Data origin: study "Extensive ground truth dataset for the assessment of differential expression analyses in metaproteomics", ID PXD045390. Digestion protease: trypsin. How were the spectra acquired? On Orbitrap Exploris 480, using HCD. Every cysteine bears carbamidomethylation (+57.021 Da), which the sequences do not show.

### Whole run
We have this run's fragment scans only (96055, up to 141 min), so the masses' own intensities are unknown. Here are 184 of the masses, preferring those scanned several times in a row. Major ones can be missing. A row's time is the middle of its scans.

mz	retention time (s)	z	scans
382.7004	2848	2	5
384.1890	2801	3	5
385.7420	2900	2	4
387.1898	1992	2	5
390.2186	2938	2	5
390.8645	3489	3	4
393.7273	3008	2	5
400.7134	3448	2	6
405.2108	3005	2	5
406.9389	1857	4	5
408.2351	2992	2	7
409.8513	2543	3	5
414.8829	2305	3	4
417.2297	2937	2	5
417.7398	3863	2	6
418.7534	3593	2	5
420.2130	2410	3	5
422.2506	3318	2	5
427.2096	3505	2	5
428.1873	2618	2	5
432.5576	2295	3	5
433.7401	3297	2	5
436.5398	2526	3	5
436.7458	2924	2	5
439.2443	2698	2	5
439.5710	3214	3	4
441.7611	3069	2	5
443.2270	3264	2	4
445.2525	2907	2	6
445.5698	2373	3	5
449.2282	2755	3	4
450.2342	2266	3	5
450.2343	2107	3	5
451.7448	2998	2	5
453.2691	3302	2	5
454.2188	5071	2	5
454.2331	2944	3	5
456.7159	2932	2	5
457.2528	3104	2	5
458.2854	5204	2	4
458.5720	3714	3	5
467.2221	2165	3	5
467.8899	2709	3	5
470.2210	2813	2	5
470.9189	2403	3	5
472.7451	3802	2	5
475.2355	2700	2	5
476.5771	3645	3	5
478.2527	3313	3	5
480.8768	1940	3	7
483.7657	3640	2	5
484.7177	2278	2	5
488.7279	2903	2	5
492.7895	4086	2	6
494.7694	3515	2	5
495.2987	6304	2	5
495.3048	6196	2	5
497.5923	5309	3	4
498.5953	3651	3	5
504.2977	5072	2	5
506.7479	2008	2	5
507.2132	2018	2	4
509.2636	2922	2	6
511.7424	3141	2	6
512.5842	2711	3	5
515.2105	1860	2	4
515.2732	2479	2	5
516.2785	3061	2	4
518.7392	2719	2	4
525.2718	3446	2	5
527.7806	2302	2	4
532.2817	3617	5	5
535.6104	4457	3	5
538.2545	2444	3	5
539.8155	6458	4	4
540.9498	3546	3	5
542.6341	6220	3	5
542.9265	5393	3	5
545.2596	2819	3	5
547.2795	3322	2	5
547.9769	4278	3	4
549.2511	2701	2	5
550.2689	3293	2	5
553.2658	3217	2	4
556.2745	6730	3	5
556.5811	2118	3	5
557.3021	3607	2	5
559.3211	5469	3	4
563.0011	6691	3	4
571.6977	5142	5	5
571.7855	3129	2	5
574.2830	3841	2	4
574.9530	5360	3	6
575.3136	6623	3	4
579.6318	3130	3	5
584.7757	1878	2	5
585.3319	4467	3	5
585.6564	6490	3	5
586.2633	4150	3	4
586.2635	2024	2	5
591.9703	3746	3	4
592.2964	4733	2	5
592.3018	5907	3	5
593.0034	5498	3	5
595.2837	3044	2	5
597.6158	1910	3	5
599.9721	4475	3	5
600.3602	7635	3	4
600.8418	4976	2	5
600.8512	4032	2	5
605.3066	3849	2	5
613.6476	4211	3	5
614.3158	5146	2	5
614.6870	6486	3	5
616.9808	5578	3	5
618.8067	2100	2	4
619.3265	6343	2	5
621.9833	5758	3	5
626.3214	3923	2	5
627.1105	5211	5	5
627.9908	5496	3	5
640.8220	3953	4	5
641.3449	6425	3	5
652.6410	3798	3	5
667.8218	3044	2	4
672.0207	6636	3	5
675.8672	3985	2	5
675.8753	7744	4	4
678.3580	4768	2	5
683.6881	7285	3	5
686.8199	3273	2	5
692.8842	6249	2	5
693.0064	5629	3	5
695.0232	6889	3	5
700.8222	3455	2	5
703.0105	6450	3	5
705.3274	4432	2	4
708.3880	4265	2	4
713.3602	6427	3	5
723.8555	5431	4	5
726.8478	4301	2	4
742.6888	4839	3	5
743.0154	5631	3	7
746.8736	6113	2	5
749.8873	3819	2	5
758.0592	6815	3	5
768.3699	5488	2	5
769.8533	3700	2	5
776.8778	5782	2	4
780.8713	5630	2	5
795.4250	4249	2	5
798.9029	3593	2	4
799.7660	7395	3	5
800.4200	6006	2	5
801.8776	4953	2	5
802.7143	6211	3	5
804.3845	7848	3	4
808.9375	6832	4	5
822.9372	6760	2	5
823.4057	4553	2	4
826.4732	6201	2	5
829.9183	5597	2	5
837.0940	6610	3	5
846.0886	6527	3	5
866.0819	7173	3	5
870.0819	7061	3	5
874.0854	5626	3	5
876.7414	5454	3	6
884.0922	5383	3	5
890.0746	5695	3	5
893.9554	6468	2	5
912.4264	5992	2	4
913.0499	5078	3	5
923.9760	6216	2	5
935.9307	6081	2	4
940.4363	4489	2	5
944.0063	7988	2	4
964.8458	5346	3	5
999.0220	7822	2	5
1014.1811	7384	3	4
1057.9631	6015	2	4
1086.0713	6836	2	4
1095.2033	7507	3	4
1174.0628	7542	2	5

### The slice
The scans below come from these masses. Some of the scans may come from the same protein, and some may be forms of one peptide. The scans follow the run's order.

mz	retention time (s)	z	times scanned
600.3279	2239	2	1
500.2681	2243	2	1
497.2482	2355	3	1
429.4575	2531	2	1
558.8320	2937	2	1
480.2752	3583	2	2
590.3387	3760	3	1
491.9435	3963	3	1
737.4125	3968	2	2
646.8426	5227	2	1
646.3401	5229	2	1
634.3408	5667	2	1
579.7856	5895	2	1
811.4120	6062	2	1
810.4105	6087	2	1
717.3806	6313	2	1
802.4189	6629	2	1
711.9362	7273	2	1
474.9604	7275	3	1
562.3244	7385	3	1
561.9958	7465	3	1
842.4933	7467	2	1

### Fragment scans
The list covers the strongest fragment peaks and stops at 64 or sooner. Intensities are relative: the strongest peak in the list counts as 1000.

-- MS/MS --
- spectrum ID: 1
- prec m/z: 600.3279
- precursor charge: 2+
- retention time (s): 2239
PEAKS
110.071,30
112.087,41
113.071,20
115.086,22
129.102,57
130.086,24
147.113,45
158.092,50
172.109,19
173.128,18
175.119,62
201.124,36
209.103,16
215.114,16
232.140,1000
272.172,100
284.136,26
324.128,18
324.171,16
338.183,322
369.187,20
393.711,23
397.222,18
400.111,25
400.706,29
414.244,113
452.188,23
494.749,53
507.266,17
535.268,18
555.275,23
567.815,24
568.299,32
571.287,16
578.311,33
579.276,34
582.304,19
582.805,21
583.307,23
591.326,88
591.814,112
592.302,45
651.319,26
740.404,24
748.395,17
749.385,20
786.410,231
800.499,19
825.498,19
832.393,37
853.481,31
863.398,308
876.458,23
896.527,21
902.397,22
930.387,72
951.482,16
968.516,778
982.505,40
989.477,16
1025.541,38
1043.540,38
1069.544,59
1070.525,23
Ranking: {"ISGRPTQIDGR": "99%"}
Protein: Iron-sulfur cluster carrier protein (RL0920, Q1MKT7, Rhizobium johnstonii)
Annotated peaks:
  112.087 imm R-NH3
  158.092 y1-NH3
  173.128 a2
  175.119 y1
  201.124 b2
  215.114 y2-NH3
  232.140 y2
  393.711 y7^2
  397.222 b4-NH3
  414.244 b4
  535.268 y10-NH3^2
  555.275 internal-PTQID
  571.287 y5-NH3
  591.326 parent-H2O^2
  591.814 parent-NH3^2
  740.404 b7
  786.410 y7
  825.498 a8
  853.481 b8
  951.482 b9-NH3
  968.516 b9
  982.505 y9-NH3
  1025.541 b10
  1069.544 y10-NH3

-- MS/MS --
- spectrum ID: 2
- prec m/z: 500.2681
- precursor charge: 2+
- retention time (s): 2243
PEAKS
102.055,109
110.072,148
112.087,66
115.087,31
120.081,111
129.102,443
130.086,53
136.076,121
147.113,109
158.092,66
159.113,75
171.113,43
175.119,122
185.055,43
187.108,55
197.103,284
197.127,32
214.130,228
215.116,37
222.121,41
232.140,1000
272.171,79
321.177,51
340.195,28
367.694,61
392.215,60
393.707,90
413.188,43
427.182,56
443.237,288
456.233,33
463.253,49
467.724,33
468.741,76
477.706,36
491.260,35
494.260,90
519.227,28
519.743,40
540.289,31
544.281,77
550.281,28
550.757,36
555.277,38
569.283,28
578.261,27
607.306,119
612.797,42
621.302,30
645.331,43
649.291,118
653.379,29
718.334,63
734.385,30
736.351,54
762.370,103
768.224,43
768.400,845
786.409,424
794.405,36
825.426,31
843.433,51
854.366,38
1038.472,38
Relative to scan 1, the neutral mass is about 200.12 Da lighter. Recurring here: that scan's y1, y2, y7 and y7^2. Moved by the same mass: scan 1's b4 to 214.130 (b2 here), b7 to 540.289 (b5 here), b9 to 768.400 (b7 here), b10 to 825.426 (b8 here).
Ranking: {"GRPTQIDGR": "95%"}
Protein: Iron-sulfur cluster carrier protein (RL0920, Q1MKT7, Rhizobium johnstonii)
Annotated peaks:
  112.087 imm R-NH3
  158.092 y1-NH3
  175.119 y1
  197.103 b2-NH3
  214.130 b2
  215.116 y2-NH3
  232.140 y2
  393.707 y7^2
  491.260 parent-H2O^2
  540.289 b5
  555.277 internal-PTQID
  653.379 b6
  768.400 b7
  786.409 y7
  825.426 b8

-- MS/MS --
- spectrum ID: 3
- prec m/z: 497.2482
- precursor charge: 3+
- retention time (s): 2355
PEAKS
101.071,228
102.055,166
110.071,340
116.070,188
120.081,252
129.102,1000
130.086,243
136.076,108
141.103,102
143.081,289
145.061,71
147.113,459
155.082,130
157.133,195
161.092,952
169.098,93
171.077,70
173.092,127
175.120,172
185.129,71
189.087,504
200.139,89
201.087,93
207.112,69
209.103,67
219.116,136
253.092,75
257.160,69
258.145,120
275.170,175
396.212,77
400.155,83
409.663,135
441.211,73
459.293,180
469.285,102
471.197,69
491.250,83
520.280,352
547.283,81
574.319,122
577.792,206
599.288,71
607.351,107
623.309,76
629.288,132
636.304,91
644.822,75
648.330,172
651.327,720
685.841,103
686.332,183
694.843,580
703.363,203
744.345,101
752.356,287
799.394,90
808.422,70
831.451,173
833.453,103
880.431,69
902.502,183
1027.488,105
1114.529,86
Ranking: {"TSFDHAKEDALQK": "99%"}
Protein: DUF1269 domain-containing protein (pRL100022, Q1M8A5, Rhizobium johnstonii)
Annotated peaks:
  101.071 imm Q
  102.055 imm E
  110.071 imm H
  120.081 imm F
  129.102 y1-H2O
  130.086 y1-NH3
  147.113 y1
  157.133 internal-AL-CO
  161.092 a2
  171.077 b2-H2O
  185.129 internal-AL
  189.087 b2
  200.139 internal-AK
  209.103 internal-HA
  253.092 internal-DH
  257.160 y2-H2O
  258.145 y2-NH3
  275.170 y2
  459.293 y4
  471.197 internal-FDHA
  491.250 parent-H2O^3
  520.280 y9^2
  574.319 y5
  577.792 y10^2
  651.327 y11^2
  685.841 y12-H2O^2
  686.332 y6-NH3
  694.843 y12^2
  703.363 y6
  831.451 y7
  902.502 y8

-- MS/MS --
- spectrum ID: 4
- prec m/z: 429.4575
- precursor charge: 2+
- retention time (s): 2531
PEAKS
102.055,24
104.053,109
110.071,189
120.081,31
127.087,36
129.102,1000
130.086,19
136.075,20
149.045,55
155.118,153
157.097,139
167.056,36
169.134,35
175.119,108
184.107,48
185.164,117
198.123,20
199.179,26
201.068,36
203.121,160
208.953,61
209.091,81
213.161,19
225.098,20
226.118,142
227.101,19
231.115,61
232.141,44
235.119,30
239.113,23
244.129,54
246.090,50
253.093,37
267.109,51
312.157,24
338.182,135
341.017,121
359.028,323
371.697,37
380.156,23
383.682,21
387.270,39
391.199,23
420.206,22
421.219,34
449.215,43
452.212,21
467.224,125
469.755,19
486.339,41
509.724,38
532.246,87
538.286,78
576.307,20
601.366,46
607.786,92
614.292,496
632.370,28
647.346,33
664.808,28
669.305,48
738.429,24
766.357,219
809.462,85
Ranking: unidentified
A peptide near this m/z would explain some peaks: VIHEAHDVVIR, charge 3, m/z 429.91; its peaks: y1 175.119, b2 213.161, y3 387.270, y4 486.339, y5 601.366, y6 738.429, y7 809.462

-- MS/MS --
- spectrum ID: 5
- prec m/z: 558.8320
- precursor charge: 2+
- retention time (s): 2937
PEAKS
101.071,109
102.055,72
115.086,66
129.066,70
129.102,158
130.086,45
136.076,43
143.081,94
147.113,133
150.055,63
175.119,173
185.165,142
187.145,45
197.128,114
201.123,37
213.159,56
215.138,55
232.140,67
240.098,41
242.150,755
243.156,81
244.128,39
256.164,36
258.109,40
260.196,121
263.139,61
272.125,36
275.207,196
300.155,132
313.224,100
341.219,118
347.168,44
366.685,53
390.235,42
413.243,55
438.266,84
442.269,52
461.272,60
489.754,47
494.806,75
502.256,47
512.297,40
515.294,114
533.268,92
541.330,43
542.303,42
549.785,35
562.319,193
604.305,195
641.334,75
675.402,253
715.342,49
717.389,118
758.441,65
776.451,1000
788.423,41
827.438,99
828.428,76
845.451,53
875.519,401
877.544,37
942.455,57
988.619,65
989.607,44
Ranking: {"GALVTLTADKK": "99%"}
Protein: Iron-sulfur cluster carrier protein (RL0920, Q1MKT7, Rhizobium johnstonii)
Annotated peaks:
  101.071 a2
  129.066 b2
  129.102 y1-H2O
  130.086 y1-NH3
  147.113 y1
  185.165 internal-LV-CO
  187.145 internal-TL-CO
  197.128 internal-TL-H2O
  201.123 internal-VT
  213.159 internal-LV
  215.138 internal-TL
  242.150 b3
  244.128 internal-DK
  275.207 y2
  313.224 a4
  341.219 b4
  390.235 y3
  438.266 y8^2
  442.269 b5
  461.272 y4
  494.806 y9^2
  562.319 y5
  675.402 y6
  758.441 y7-H2O
  776.451 y7
  875.519 y8
Likely interfering peptide: AAEQLASVDGR, charge 2, m/z 558.78; its peaks: b2 143.081, y1 175.119, y2 232.140, b3 272.125, y3 347.168, y5 533.268, y6 604.305, y7 717.389, y8 845.451, b10 942.455

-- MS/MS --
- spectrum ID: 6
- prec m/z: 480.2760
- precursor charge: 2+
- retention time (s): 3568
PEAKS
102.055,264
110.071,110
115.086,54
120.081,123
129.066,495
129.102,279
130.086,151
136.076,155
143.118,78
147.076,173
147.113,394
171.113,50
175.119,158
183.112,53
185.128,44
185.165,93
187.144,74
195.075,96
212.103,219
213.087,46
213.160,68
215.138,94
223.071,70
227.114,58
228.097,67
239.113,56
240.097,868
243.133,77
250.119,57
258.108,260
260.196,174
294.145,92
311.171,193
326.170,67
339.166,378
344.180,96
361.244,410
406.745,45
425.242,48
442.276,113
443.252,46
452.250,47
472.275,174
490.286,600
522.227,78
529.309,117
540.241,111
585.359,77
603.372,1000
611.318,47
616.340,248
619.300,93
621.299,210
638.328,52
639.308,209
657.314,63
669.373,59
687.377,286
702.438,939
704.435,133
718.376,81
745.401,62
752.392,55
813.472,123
Ranking: {"EQVLETLK": "98%"}
Protein: Iron-sulfur cluster carrier protein (RL0920, Q1MKT7, Rhizobium johnstonii)
Annotated peaks:
  102.055 a1
  129.102 y1-H2O
  130.086 y1-NH3
  147.113 y1
  185.165 internal-VL-CO
  187.144 internal-TL-CO
  213.160 internal-VL
  215.138 internal-TL
  240.097 b2-H2O
  243.133 internal-LE
  258.108 b2
  260.196 y2
  326.170 internal-LET-H2O
  339.166 b3-H2O
  344.180 internal-LET
  361.244 y3
  406.745 y7-H2O^2
  443.252 internal-VLET
  452.250 b4-H2O
  472.275 y4-H2O
  490.286 y4
  585.359 y5-H2O
  603.372 y5
  702.438 y6
  813.472 y7-NH3

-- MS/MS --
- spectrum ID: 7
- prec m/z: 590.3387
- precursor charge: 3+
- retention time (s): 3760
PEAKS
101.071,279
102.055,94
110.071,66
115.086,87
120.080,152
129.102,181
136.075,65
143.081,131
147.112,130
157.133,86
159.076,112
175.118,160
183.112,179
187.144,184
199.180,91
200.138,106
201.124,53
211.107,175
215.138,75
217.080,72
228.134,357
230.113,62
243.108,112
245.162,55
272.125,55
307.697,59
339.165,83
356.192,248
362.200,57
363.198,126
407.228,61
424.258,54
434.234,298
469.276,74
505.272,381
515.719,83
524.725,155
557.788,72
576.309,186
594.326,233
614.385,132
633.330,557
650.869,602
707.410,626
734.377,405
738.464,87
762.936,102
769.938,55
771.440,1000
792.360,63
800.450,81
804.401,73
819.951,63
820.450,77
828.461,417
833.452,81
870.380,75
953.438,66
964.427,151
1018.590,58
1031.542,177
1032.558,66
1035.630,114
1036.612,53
Ranking: {"LNQLLRPTVTGAAASTR": "99%"}
Protein: DUF1269 domain-containing protein (pRL100022, Q1M8A5, Rhizobium johnstonii)
Annotated peaks:
  101.071 imm Q
  115.086 internal-AA-CO
  143.081 internal-AA
  159.076 internal-TG
  175.118 y1
  183.112 internal-TV-H2O
  200.138 a2
  201.124 internal-TV
  211.107 b2-NH3
  228.134 b2
  230.113 internal-TGA
  243.108 internal-NQ
  339.165 b3-NH3
  356.192 b3
  363.198 y3
  434.234 y4
  469.276 b4
  505.272 y5
  576.309 y6
  594.326 y12^2
  633.330 y7
  650.869 y13^2
  707.410 y14^2
  734.377 y8
  738.464 b6
  771.440 y15^2
  819.951 y16-NH3^2
  820.450 y16-NH3^2 M+1
  828.461 y16^2
  833.452 y9
  1031.542 y11
  1035.630 b9

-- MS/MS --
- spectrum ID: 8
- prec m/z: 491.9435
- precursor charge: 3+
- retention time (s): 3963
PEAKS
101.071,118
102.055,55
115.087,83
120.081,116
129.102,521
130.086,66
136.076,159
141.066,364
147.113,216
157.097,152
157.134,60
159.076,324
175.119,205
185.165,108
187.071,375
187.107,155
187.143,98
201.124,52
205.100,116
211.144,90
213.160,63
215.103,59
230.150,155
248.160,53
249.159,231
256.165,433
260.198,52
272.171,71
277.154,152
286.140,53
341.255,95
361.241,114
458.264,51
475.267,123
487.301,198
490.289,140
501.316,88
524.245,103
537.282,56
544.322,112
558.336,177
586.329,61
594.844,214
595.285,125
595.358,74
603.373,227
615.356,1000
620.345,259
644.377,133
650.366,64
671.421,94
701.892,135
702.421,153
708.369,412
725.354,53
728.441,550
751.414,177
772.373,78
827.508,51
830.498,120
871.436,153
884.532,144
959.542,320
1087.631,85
Relative to scan 6, the neutral mass is about 514.27 Da heavier. Shared peaks include that scan's y1, y2, y3, y4 and y5. Shifted by that mass: that scan's b2 to 772.373 (b7 here).
Ranking: {"ADVTKEQVLETLK": "99%"}
Protein: Iron-sulfur cluster carrier protein (RL0920, Q1MKT7, Rhizobium johnstonii)
Annotated peaks:
  101.071 imm Q
  102.055 imm E
  129.102 y1-H2O
  130.086 y1-NH3
  147.113 y1
  159.076 a2
  187.071 b2
  260.198 y2
  286.140 b3
  361.241 y3
  490.289 y4
  544.322 y9^2
  586.329 y10-NH3^2
  594.844 y10^2
  603.373 y5
  644.377 y11^2
  701.892 y12^2
  772.373 b7
  830.498 y7
  959.542 y8
  1087.631 y9
Likely interfering peptide: VGVIGAGIAAR, charge 2, m/z 492.30; its peaks: b2 157.097, y1 175.119, b3 256.165, y5 487.301, y6 558.336, y7 615.356, y8 728.441, y9 827.508, y10 884.532

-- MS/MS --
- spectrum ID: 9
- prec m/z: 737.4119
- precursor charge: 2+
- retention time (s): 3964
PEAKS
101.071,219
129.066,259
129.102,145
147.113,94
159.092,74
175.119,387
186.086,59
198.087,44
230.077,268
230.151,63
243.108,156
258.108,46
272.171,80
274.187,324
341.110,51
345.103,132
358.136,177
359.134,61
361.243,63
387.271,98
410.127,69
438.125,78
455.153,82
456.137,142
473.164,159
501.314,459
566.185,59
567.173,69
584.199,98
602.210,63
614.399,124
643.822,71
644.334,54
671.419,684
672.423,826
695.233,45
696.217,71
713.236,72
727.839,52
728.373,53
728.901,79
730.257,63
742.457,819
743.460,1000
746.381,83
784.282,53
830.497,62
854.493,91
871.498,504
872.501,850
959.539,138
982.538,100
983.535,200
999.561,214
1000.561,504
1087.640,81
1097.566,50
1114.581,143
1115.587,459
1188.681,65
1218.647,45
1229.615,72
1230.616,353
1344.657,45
Same neutral mass as scan 8, in a different charge state and at about the same time. Shared peaks include that scan's y1, y3, y7, y8 and y9.
Ranking: {"ADVTKEQVLETLK": "90%"}
Protein: Iron-sulfur cluster carrier protein (RL0920, Q1MKT7, Rhizobium johnstonii)
Annotated peaks:
  101.071 imm Q
  129.102 y1-H2O
  147.113 y1
  361.243 y3
  728.901 parent-NH3^2
  830.497 y7
  959.539 y8
  1087.640 y9
  1188.681 y10
Likely interfering peptide: GANDDQEAGINIVR, charge 2, m/z 736.36; its peaks: b2 129.066, y1 175.119, b3 243.108, y2 274.187, b4 358.136, y3 387.271, b5 473.164, y4 501.314, y5 614.399, y6 671.419, y7 742.457, y8 871.498, y9 999.561, y10 1114.581, y11 1229.615

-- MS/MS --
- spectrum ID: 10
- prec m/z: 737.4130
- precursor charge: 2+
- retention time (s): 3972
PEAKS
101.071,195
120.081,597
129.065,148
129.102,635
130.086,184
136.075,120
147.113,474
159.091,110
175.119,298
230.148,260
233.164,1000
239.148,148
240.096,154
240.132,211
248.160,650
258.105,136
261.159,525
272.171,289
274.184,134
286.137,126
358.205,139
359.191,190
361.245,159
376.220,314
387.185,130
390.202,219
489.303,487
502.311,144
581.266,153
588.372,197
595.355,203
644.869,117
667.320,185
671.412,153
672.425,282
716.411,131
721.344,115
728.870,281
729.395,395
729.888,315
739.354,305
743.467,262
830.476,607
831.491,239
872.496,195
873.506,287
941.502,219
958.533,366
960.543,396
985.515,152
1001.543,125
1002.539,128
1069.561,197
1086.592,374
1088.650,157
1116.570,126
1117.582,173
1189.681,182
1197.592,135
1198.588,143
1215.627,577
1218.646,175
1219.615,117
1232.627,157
The same neutral mass as scan 8, at another charge and at about the same time. Shared peaks include scan 8's b3, y1 and y3.
Ranking: {"ADVTKEQVLETLK": "85%", "something else": "15%"}
Protein: Iron-sulfur cluster carrier protein (RL0920, Q1MKT7, Rhizobium johnstonii)
Annotated peaks:
  101.071 imm Q
  129.102 y1-H2O
  130.086 y1-NH3
  147.113 y1
  286.137 b3
  359.191 a4
  361.245 y3
  387.185 b4
  1197.592 b11-NH3
  1198.588 b11-NH3 M+1

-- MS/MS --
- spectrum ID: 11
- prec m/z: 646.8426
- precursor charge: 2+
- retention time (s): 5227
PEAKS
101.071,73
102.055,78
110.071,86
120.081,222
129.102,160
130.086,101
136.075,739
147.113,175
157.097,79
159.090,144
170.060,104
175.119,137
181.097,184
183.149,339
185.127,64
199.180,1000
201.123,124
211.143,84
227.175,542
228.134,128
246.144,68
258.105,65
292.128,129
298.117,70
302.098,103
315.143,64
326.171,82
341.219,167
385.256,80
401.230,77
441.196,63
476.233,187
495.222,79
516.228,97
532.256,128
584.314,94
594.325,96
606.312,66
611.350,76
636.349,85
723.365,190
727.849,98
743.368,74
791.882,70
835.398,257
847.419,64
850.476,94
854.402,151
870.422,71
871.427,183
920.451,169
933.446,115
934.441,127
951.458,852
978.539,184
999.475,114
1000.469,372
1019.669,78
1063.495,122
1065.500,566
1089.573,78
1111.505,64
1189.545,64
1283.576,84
Ranking: {"IINPMENYGLK isolated at M+1": "99%"}
Protein: Iron-sulfur cluster carrier protein (RL0920, Q1MKT7, Rhizobium johnstonii)
Annotated peaks:
  102.055 imm E
  129.102 y1-H2O
  130.086 y1-NH3
  136.075 imm Y
  147.113 y1
  199.180 a2
  227.175 b2
  228.134 internal-IN
  341.219 b3
  476.233 y8^2
  594.325 y5
  723.365 y6
  854.402 y7
  933.446 y8-H2O
  934.441 y8-NH3
  951.458 y8
  1065.500 y9

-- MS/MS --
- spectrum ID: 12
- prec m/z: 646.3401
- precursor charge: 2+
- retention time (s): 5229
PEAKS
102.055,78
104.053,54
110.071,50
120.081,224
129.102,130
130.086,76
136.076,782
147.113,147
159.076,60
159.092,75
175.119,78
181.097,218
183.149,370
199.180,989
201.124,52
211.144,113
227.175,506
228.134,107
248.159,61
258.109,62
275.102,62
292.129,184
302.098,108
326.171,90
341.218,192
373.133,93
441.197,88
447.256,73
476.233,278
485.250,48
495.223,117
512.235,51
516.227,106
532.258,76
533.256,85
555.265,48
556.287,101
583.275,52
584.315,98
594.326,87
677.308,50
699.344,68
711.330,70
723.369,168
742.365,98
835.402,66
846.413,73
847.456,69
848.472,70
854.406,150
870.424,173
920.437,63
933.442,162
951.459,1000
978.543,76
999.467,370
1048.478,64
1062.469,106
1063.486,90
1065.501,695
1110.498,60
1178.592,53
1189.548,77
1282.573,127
Ranking: {"IINPMENYGLK": "99%"}
Protein: Iron-sulfur cluster carrier protein (RL0920, Q1MKT7, Rhizobium johnstonii)
Annotated peaks:
  102.055 imm E
  104.053 imm M
  129.102 y1-H2O
  130.086 y1-NH3
  136.076 imm Y
  147.113 y1
  199.180 a2
  227.175 b2
  228.134 internal-IN
  341.218 b3
  476.233 y8^2
  533.256 y9^2
  594.326 y5
  723.369 y6
  854.406 y7
  933.442 y8-H2O
  951.459 y8
  1048.478 y9-NH3
  1065.501 y9
  1178.592 y10

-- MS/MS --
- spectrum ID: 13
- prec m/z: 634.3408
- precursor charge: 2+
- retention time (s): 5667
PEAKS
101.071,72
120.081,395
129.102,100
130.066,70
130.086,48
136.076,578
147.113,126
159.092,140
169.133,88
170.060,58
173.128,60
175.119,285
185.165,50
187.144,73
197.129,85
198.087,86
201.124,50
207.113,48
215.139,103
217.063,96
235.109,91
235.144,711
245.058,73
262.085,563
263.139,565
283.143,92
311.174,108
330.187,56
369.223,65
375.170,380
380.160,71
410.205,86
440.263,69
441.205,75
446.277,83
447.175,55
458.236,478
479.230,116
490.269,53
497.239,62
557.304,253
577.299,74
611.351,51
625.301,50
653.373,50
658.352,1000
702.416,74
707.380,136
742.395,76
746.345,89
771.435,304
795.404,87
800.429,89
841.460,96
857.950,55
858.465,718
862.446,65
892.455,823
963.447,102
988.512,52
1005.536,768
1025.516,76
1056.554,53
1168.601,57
Ranking: {"VYFSITVPADR": "99%"}
Protein: Iron-sulfur cluster carrier protein (RL0920, Q1MKT7, Rhizobium johnstonii)
Annotated peaks:
  120.081 imm F
  136.076 imm Y
  169.133 internal-VP-CO
  173.128 internal-SI-CO
  175.119 y1
  187.144 internal-IT-CO
  197.129 internal-VP
  201.124 internal-SI
  207.113 internal-FS-CO
  215.139 internal-IT
  235.109 internal-FS
  235.144 a2
  263.139 b2
  410.205 b3
  441.205 y4-NH3
  458.236 y4
  479.230 b4-H2O
  497.239 b4
  557.304 y5
  658.352 y6
  771.435 y7
  858.465 y8
  988.512 y9-NH3
  1005.536 y9
  1168.601 y10
Likely interfering peptide: M[Oxidation]NLPGYEWLK, charge 2, m/z 633.81; its peaks: y1 147.113, b2 262.085, b3 375.170, y3 446.277, y6 795.404, y7 892.455

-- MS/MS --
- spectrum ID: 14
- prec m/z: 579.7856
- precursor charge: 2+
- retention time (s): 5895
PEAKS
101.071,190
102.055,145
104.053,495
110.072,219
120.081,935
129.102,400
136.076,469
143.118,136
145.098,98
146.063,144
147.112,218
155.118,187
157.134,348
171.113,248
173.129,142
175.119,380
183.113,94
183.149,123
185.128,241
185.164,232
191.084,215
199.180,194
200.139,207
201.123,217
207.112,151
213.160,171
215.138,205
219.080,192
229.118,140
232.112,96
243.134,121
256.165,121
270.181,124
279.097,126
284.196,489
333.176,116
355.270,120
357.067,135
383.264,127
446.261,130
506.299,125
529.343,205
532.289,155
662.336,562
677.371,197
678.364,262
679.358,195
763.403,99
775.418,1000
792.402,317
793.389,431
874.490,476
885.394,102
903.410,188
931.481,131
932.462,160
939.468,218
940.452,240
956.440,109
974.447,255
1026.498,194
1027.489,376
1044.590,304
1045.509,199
Ranking: not identified

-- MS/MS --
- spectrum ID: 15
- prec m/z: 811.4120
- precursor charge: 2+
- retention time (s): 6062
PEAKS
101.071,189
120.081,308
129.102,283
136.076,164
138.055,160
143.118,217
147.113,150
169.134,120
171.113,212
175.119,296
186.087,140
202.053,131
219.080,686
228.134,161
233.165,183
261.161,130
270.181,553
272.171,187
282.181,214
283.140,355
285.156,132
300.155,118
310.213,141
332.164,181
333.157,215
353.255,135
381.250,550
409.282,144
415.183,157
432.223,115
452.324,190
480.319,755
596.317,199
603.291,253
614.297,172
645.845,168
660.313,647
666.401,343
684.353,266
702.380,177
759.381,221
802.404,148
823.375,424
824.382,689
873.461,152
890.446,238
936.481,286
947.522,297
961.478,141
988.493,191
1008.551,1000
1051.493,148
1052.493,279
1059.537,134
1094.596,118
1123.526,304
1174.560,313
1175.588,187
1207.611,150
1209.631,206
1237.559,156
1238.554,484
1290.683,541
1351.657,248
Ranking: {"VGILDADIYGPSM[Oxidation]PR isolated at M+2": "99%"}
Protein: Iron-sulfur cluster carrier protein (RL0920, Q1MKT7, Rhizobium johnstonii)
Annotated peaks:
  129.102 a2
  136.076 imm Y
  175.119 y1
  270.181 b3
  272.171 y2
  596.317 y6-CH4SO
  603.291 y5
  660.313 y6
  684.353 b7
  759.381 y7-CH4SO
  823.375 y7
  824.382 y7 M+1
  1051.493 y9
  1052.493 y9 M+1
  1237.559 y11
  1238.554 y11 M+1

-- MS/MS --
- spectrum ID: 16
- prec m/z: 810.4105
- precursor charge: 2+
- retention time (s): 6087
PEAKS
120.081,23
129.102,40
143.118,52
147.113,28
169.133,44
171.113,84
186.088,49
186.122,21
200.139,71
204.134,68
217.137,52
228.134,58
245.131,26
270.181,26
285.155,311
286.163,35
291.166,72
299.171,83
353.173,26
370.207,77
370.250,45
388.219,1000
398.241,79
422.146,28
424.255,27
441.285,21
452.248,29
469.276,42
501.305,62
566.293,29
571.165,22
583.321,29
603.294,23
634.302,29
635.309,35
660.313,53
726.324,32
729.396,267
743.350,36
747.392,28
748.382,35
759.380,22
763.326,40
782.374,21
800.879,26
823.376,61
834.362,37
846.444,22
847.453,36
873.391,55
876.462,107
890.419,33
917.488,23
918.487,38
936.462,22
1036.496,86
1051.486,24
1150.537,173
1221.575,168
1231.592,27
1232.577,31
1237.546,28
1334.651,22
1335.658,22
Ranking: {"VANLANCFPMIPSGK isolated at M+1": "90%"}
Protein: Acetolactate synthase (ilvI, Q1ME94, Rhizobium johnstonii)
Annotated peaks:
  120.081 imm F
  129.102 y1-H2O
  143.118 a2
  147.113 y1
  171.113 b2
  186.088 internal-AN
  186.122 y2-H2O
  200.139 internal-NL-CO
  204.134 y2
  228.134 internal-NL
  245.131 internal-FP
  285.155 b3
  291.166 y3
  299.171 internal-ANL
  370.207 y4-H2O
  388.219 y4
  398.241 b4
  422.146 internal-NCF
  452.248 b5-NH3
  469.276 b5
  501.305 y5
  566.293 b6-NH3
  583.321 b6
  726.324 b7-NH3
  729.396 y7
  743.350 b7
  873.391 b8-NH3
  876.462 y8
  890.419 b8
  1036.496 y9
  1150.537 y10
  1221.575 y11
  1231.592 b11
  1334.651 y12
  1335.658 y12 M+1

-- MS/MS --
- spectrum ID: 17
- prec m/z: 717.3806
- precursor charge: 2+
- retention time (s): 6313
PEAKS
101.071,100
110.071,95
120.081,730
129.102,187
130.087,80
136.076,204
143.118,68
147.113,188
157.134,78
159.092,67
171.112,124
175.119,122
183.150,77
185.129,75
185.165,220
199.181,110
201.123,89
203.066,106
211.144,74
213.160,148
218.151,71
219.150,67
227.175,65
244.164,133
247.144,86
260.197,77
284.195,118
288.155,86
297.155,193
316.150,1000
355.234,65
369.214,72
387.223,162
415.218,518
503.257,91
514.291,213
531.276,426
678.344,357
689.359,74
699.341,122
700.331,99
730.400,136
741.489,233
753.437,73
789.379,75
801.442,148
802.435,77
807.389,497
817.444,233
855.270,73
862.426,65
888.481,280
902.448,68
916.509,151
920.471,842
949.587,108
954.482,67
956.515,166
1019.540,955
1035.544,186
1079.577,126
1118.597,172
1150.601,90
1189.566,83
Ranking: {"SDLVVIEFPSEAK": "99%"}
Protein: DUF1269 domain-containing protein (pRL100022, Q1M8A5, Rhizobium johnstonii)
Annotated peaks:
  120.081 imm F
  129.102 y1-H2O
  130.087 y1-NH3
  147.113 y1
  185.165 internal-LV-CO
  201.123 y2-NH3
  203.066 b2
  213.160 internal-LV
  218.151 y2
  288.155 a3
  316.150 b3
  387.223 a4
  415.218 b4
  514.291 b5
  531.276 y5
  678.344 y6
  789.379 y7-H2O
  807.389 y7
  920.471 y8
  1019.540 y9
Likely interfering peptide: VALAYVSGLGDLAGK, charge 2, m/z 717.41; its peaks: b2 171.112, b3 284.195, b4 355.234, y9 817.444, y10 916.509, y11 1079.577

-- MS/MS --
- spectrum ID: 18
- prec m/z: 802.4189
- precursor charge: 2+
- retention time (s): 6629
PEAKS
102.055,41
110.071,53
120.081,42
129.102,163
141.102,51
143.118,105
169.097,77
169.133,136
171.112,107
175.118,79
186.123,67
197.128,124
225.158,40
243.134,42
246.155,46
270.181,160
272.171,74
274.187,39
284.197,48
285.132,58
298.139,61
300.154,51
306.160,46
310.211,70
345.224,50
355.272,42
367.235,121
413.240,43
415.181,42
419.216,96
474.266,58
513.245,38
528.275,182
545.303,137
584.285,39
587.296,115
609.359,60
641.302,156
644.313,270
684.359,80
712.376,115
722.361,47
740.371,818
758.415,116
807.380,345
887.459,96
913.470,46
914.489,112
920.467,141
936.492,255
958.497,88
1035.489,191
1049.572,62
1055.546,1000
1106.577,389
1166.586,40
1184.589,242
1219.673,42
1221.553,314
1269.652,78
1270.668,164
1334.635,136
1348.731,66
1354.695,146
Ranking: {"VGILDADIYGPSMPR": "90%"}
Protein: Iron-sulfur cluster carrier protein (RL0920, Q1MKT7, Rhizobium johnstonii)
Annotated peaks:
  129.102 a2
  175.118 y1
  270.181 b3
  272.171 y2
  284.197 internal-GIL
  300.154 internal-LDA
  413.240 internal-ILDA
  415.181 internal-LDAD
  587.296 y5
  644.313 y6
  684.359 b7
  807.380 y7
  920.467 y8
  1035.489 y9
  1221.553 y11
  1334.635 y12
Likely interfering peptide: HFVEAGVPVLGIEPAENVAEVAR, charge 3, m/z 801.76; its peaks: y2 246.155, b2 285.132, y3 345.224, y4 474.266, b4 513.245, y5 545.303, b5 584.285, b6 641.302, b7 740.371, y7 758.415, y8 887.459, b9 936.492, y9 958.497, b10 1049.572, y10 1055.546, y11 1184.589, b12 1219.673, b13 1348.731, y13 1354.695

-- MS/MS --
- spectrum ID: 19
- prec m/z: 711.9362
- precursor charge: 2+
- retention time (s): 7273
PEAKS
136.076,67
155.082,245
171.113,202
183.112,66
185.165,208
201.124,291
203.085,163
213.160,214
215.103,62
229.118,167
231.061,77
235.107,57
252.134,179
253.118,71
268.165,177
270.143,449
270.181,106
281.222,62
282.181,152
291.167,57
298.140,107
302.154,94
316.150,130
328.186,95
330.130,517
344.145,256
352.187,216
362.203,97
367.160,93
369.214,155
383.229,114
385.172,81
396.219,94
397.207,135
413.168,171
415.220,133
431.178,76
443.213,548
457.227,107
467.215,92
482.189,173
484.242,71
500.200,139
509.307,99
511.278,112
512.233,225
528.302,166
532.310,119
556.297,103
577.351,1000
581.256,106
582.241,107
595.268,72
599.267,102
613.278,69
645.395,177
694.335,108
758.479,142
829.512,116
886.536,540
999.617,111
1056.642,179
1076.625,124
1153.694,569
Ranking: {"IGVPGIGAIIAVASGK": "99%"}
Protein: Iron-sulfur cluster carrier protein (RL0920, Q1MKT7, Rhizobium johnstonii)
Annotated peaks:
  171.113 b2
  268.165 internal-PGI
  270.181 b3
  291.167 y3
  362.203 y4
  509.307 internal-PGIGAI
  532.310 y6
  577.351 y13^2
  645.395 y7
  758.479 y8
  829.512 y9
  886.536 y10
  999.617 y11
  1056.642 y12
  1153.694 y13

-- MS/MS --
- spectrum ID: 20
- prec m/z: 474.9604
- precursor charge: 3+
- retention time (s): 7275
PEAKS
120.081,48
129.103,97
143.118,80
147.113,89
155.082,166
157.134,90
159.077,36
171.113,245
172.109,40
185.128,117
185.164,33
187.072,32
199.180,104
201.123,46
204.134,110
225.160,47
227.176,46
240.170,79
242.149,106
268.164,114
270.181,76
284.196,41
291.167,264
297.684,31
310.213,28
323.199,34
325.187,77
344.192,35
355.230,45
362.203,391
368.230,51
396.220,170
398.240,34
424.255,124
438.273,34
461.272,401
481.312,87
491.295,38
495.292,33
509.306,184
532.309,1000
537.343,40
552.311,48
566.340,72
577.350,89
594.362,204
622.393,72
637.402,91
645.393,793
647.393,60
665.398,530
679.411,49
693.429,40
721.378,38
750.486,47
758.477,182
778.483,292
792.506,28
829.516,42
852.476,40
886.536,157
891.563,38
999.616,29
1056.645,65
Same neutral mass as scan 19, in a different charge state and at about the same time. The peaks in common include scan 19's y6, y7, y8, y9, y10, y11, y12 and y13^2.
Ranking: {"IGVPGIGAIIAVASGK": "99%"}
Protein: Iron-sulfur cluster carrier protein (RL0920, Q1MKT7, Rhizobium johnstonii)
Annotated peaks:
  129.103 y1-H2O
  143.118 a2
  147.113 y1
  155.082 internal-PG
  157.134 internal-AI-CO
  159.077 internal-AS
  171.113 b2
  185.128 internal-AI
  199.180 internal-II-CO
  204.134 y2
  227.176 internal-II
  242.149 internal-IGA
  268.164 internal-PGI
  270.181 b3
  284.196 internal-IAV
  291.167 y3
  323.199 y7^2
  325.187 internal-PGIG
  344.192 y4-H2O
  362.203 y4
  424.255 b5
  461.272 y5
  509.306 internal-PGIGAI
  532.309 y6
  537.343 b6
  577.350 y13^2
  594.362 b7
  637.402 a8
  645.393 y7
  647.393 b8-H2O
  665.398 b8
  750.486 a9
  758.477 y8
  778.483 b9
  829.516 y9
  886.536 y10
  891.563 b10
  999.616 y11
  1056.645 y12

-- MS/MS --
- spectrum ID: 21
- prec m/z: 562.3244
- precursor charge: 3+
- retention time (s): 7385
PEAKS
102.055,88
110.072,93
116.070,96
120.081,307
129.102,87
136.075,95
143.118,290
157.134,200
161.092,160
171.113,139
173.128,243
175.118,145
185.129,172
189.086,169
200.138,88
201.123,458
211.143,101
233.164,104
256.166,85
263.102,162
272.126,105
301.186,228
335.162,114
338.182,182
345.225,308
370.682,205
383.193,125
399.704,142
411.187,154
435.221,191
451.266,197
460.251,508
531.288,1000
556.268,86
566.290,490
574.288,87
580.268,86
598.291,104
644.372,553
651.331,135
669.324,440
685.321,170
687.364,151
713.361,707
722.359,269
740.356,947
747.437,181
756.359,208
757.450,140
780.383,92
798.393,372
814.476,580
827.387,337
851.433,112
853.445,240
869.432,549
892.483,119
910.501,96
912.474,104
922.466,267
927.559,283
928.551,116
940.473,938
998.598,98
Ranking: {"STTAVNLALGLLAN[Deamidated]GLR": "99%"}
Protein: Iron-sulfur cluster carrier protein (RL0920, Q1MKT7, Rhizobium johnstonii)
Annotated peaks:
  161.092 a2
  175.118 y1
  189.086 b2
  272.126 b3-H2O
  345.225 y3
  460.251 y4
  531.288 y5
  556.268 b6-H2O
  574.288 b6
  644.372 y6
  687.364 b7
  757.450 y7
  814.476 y8
  910.501 b10-H2O
  927.559 y9
  998.598 y10

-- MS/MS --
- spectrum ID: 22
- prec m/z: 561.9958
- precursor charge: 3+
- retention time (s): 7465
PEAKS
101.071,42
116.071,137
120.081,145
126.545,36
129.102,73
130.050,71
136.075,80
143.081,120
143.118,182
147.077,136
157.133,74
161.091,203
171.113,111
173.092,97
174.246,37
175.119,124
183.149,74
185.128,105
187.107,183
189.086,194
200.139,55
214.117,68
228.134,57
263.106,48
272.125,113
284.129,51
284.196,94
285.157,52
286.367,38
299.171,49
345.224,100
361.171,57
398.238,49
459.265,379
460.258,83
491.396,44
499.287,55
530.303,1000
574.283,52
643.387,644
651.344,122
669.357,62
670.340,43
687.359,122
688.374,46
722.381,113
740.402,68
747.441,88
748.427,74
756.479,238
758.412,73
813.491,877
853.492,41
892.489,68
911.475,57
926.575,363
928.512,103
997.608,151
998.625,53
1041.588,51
Relative to scan 21, this peptide measures about 0.99 Da lighter. Shared peaks include scan 21's b2, b6, b7, y1 and y3. Moved by the same mass: scan 21's y4 to 459.265, y5 to 530.303, y6 to 643.387, y7 to 756.479, y8 to 813.491.
Ranking: {"STTAVNLALGLLANGLR": "99%"}
Protein: Iron-sulfur cluster carrier protein (RL0920, Q1MKT7, Rhizobium johnstonii)
Annotated peaks:
  143.118 internal-AV-CO
  157.133 internal-LA-CO
  161.091 a2
  171.113 internal-AV
  173.092 internal-TA
  175.119 y1
  185.128 internal-LA
  189.086 b2
  200.139 internal-NL-CO
  214.117 internal-VN
  228.134 internal-NL
  272.125 b3-H2O
  284.196 internal-LGL
  285.157 internal-AVN
  299.171 internal-NLA
  345.224 y3
  361.171 b4
  398.238 internal-AVNL
  459.265 y4
  530.303 y5
  574.283 b6
  643.387 y6
  669.357 b7-H2O
  670.340 b7-NH3
  687.359 b7
  756.479 y7
  758.412 b8
  813.491 y8
  911.475 b10-NH3
  926.575 y9
  928.512 b10
  997.608 y10
  1041.588 b11

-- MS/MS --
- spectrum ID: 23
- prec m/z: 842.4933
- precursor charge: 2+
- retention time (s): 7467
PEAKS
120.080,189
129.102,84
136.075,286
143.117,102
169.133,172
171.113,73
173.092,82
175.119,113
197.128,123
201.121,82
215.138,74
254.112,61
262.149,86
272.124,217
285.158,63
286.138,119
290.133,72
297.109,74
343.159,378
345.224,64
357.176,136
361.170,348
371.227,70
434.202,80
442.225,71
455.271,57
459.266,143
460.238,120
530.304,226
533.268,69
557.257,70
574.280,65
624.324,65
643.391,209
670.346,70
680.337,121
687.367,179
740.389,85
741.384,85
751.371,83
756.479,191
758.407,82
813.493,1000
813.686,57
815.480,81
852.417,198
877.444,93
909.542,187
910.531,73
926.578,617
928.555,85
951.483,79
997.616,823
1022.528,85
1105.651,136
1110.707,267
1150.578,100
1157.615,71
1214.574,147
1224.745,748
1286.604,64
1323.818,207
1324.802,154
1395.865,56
Same neutral mass as scan 22, in a different charge state and at about the same time. Shared peaks include scan 22's y3, y4, y5, y6, y7, y8, y9 and y10.
Ranking: {"STTAVNLALGLLANGLR": "99%"}
Protein: Iron-sulfur cluster carrier protein (RL0920, Q1MKT7, Rhizobium johnstonii)
Annotated peaks:
  143.117 internal-AV-CO
  171.113 internal-AV
  173.092 internal-TA
  175.119 y1
  272.124 b3-H2O
  285.158 internal-AVN
  290.133 b3
  343.159 b4-H2O
  345.224 y3
  361.170 b4
  442.225 b5-H2O
  455.271 y9-NH3^2
  459.266 y4
  460.238 b5
  530.304 y5
  557.257 b6-NH3
  574.280 b6
  643.391 y6
  670.346 b7-NH3
  687.367 b7
  740.389 b8-H2O
  741.384 b8-NH3
  756.479 y7
  758.407 b8
  813.493 y8
  909.542 y9-NH3
  926.578 y9
  997.616 y10
  1110.707 y11
  1224.745 y12
  1323.818 y13
Likely interfering peptide: VLTEMFGVDPDETAAVTAFVGDSR, charge 3, m/z 843.07; its peaks: y2 262.149, y4 434.202, y5 533.268, y6 680.337, y7 751.371, y8 852.417, b8 877.444, y9 951.483, y10 1022.528

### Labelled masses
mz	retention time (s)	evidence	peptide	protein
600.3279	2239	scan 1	ISGRPTQIDGR	Iron-sulfur cluster carrier protein (Q1MKT7)
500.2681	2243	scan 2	GRPTQIDGR	Iron-sulfur cluster carrier protein (Q1MKT7)
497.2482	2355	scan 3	TSFDHAKEDALQK	DUF1269 domain-containing protein (Q1M8A5)
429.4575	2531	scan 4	unlabelled	-
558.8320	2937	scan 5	GALVTLTADKK	Iron-sulfur cluster carrier protein (Q1MKT7)
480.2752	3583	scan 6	EQVLETLK	Iron-sulfur cluster carrier protein (Q1MKT7)
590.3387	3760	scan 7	LNQLLRPTVTGAAASTR	DUF1269 domain-containing protein (Q1M8A5)
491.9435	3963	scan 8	ADVTKEQVLETLK	Iron-sulfur cluster carrier protein (Q1MKT7)
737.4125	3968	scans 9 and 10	ADVTKEQVLETLK	Iron-sulfur cluster carrier protein (Q1MKT7)
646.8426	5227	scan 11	IINPMENYGLK isolated at M+1	Iron-sulfur cluster carrier protein (Q1MKT7)
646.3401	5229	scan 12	IINPMENYGLK	Iron-sulfur cluster carrier protein (Q1MKT7)
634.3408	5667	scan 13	VYFSITVPADR	Iron-sulfur cluster carrier protein (Q1MKT7)
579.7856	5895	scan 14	unlabelled	-
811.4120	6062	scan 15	VGILDADIYGPSM[Oxidation]PR isolated at M+2	Iron-sulfur cluster carrier protein (Q1MKT7)
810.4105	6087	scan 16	VANLANCFPMIPSGK isolated at M+1	ilvI
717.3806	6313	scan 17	SDLVVIEFPSEAK	DUF1269 domain-containing protein (Q1M8A5)
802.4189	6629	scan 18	VGILDADIYGPSMPR	Iron-sulfur cluster carrier protein (Q1MKT7)
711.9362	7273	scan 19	IGVPGIGAIIAVASGK	Iron-sulfur cluster carrier protein (Q1MKT7)
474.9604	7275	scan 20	IGVPGIGAIIAVASGK	Iron-sulfur cluster carrier protein (Q1MKT7)
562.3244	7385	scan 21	STTAVNLALGLLAN[Deamidated]GLR	Iron-sulfur cluster carrier protein (Q1MKT7)
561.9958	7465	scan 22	STTAVNLALGLLANGLR	Iron-sulfur cluster carrier protein (Q1MKT7)
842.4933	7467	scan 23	STTAVNLALGLLANGLR	Iron-sulfur cluster carrier protein (Q1MKT7)

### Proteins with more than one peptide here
- Scans 1, 2, 5, 6, 8, 9, 10, 11, 12, 13, 15, 18, 19, 20, 21, 22 and 23: 10 peptides of Iron-sulfur cluster carrier protein (RL0920, Q1MKT7, Rhizobium johnstonii). These scans cover residues 2-14, 41-51, 74-84, 121-136, 142-173 and 177-198 of its 386 residues.
- Scans 3, 7 and 17: 3 peptides of DUF1269 domain-containing protein (pRL100022, Q1M8A5, Rhizobium johnstonii). These scans cover residues 2-14, 49-65 and 143-155 of its 171 residues.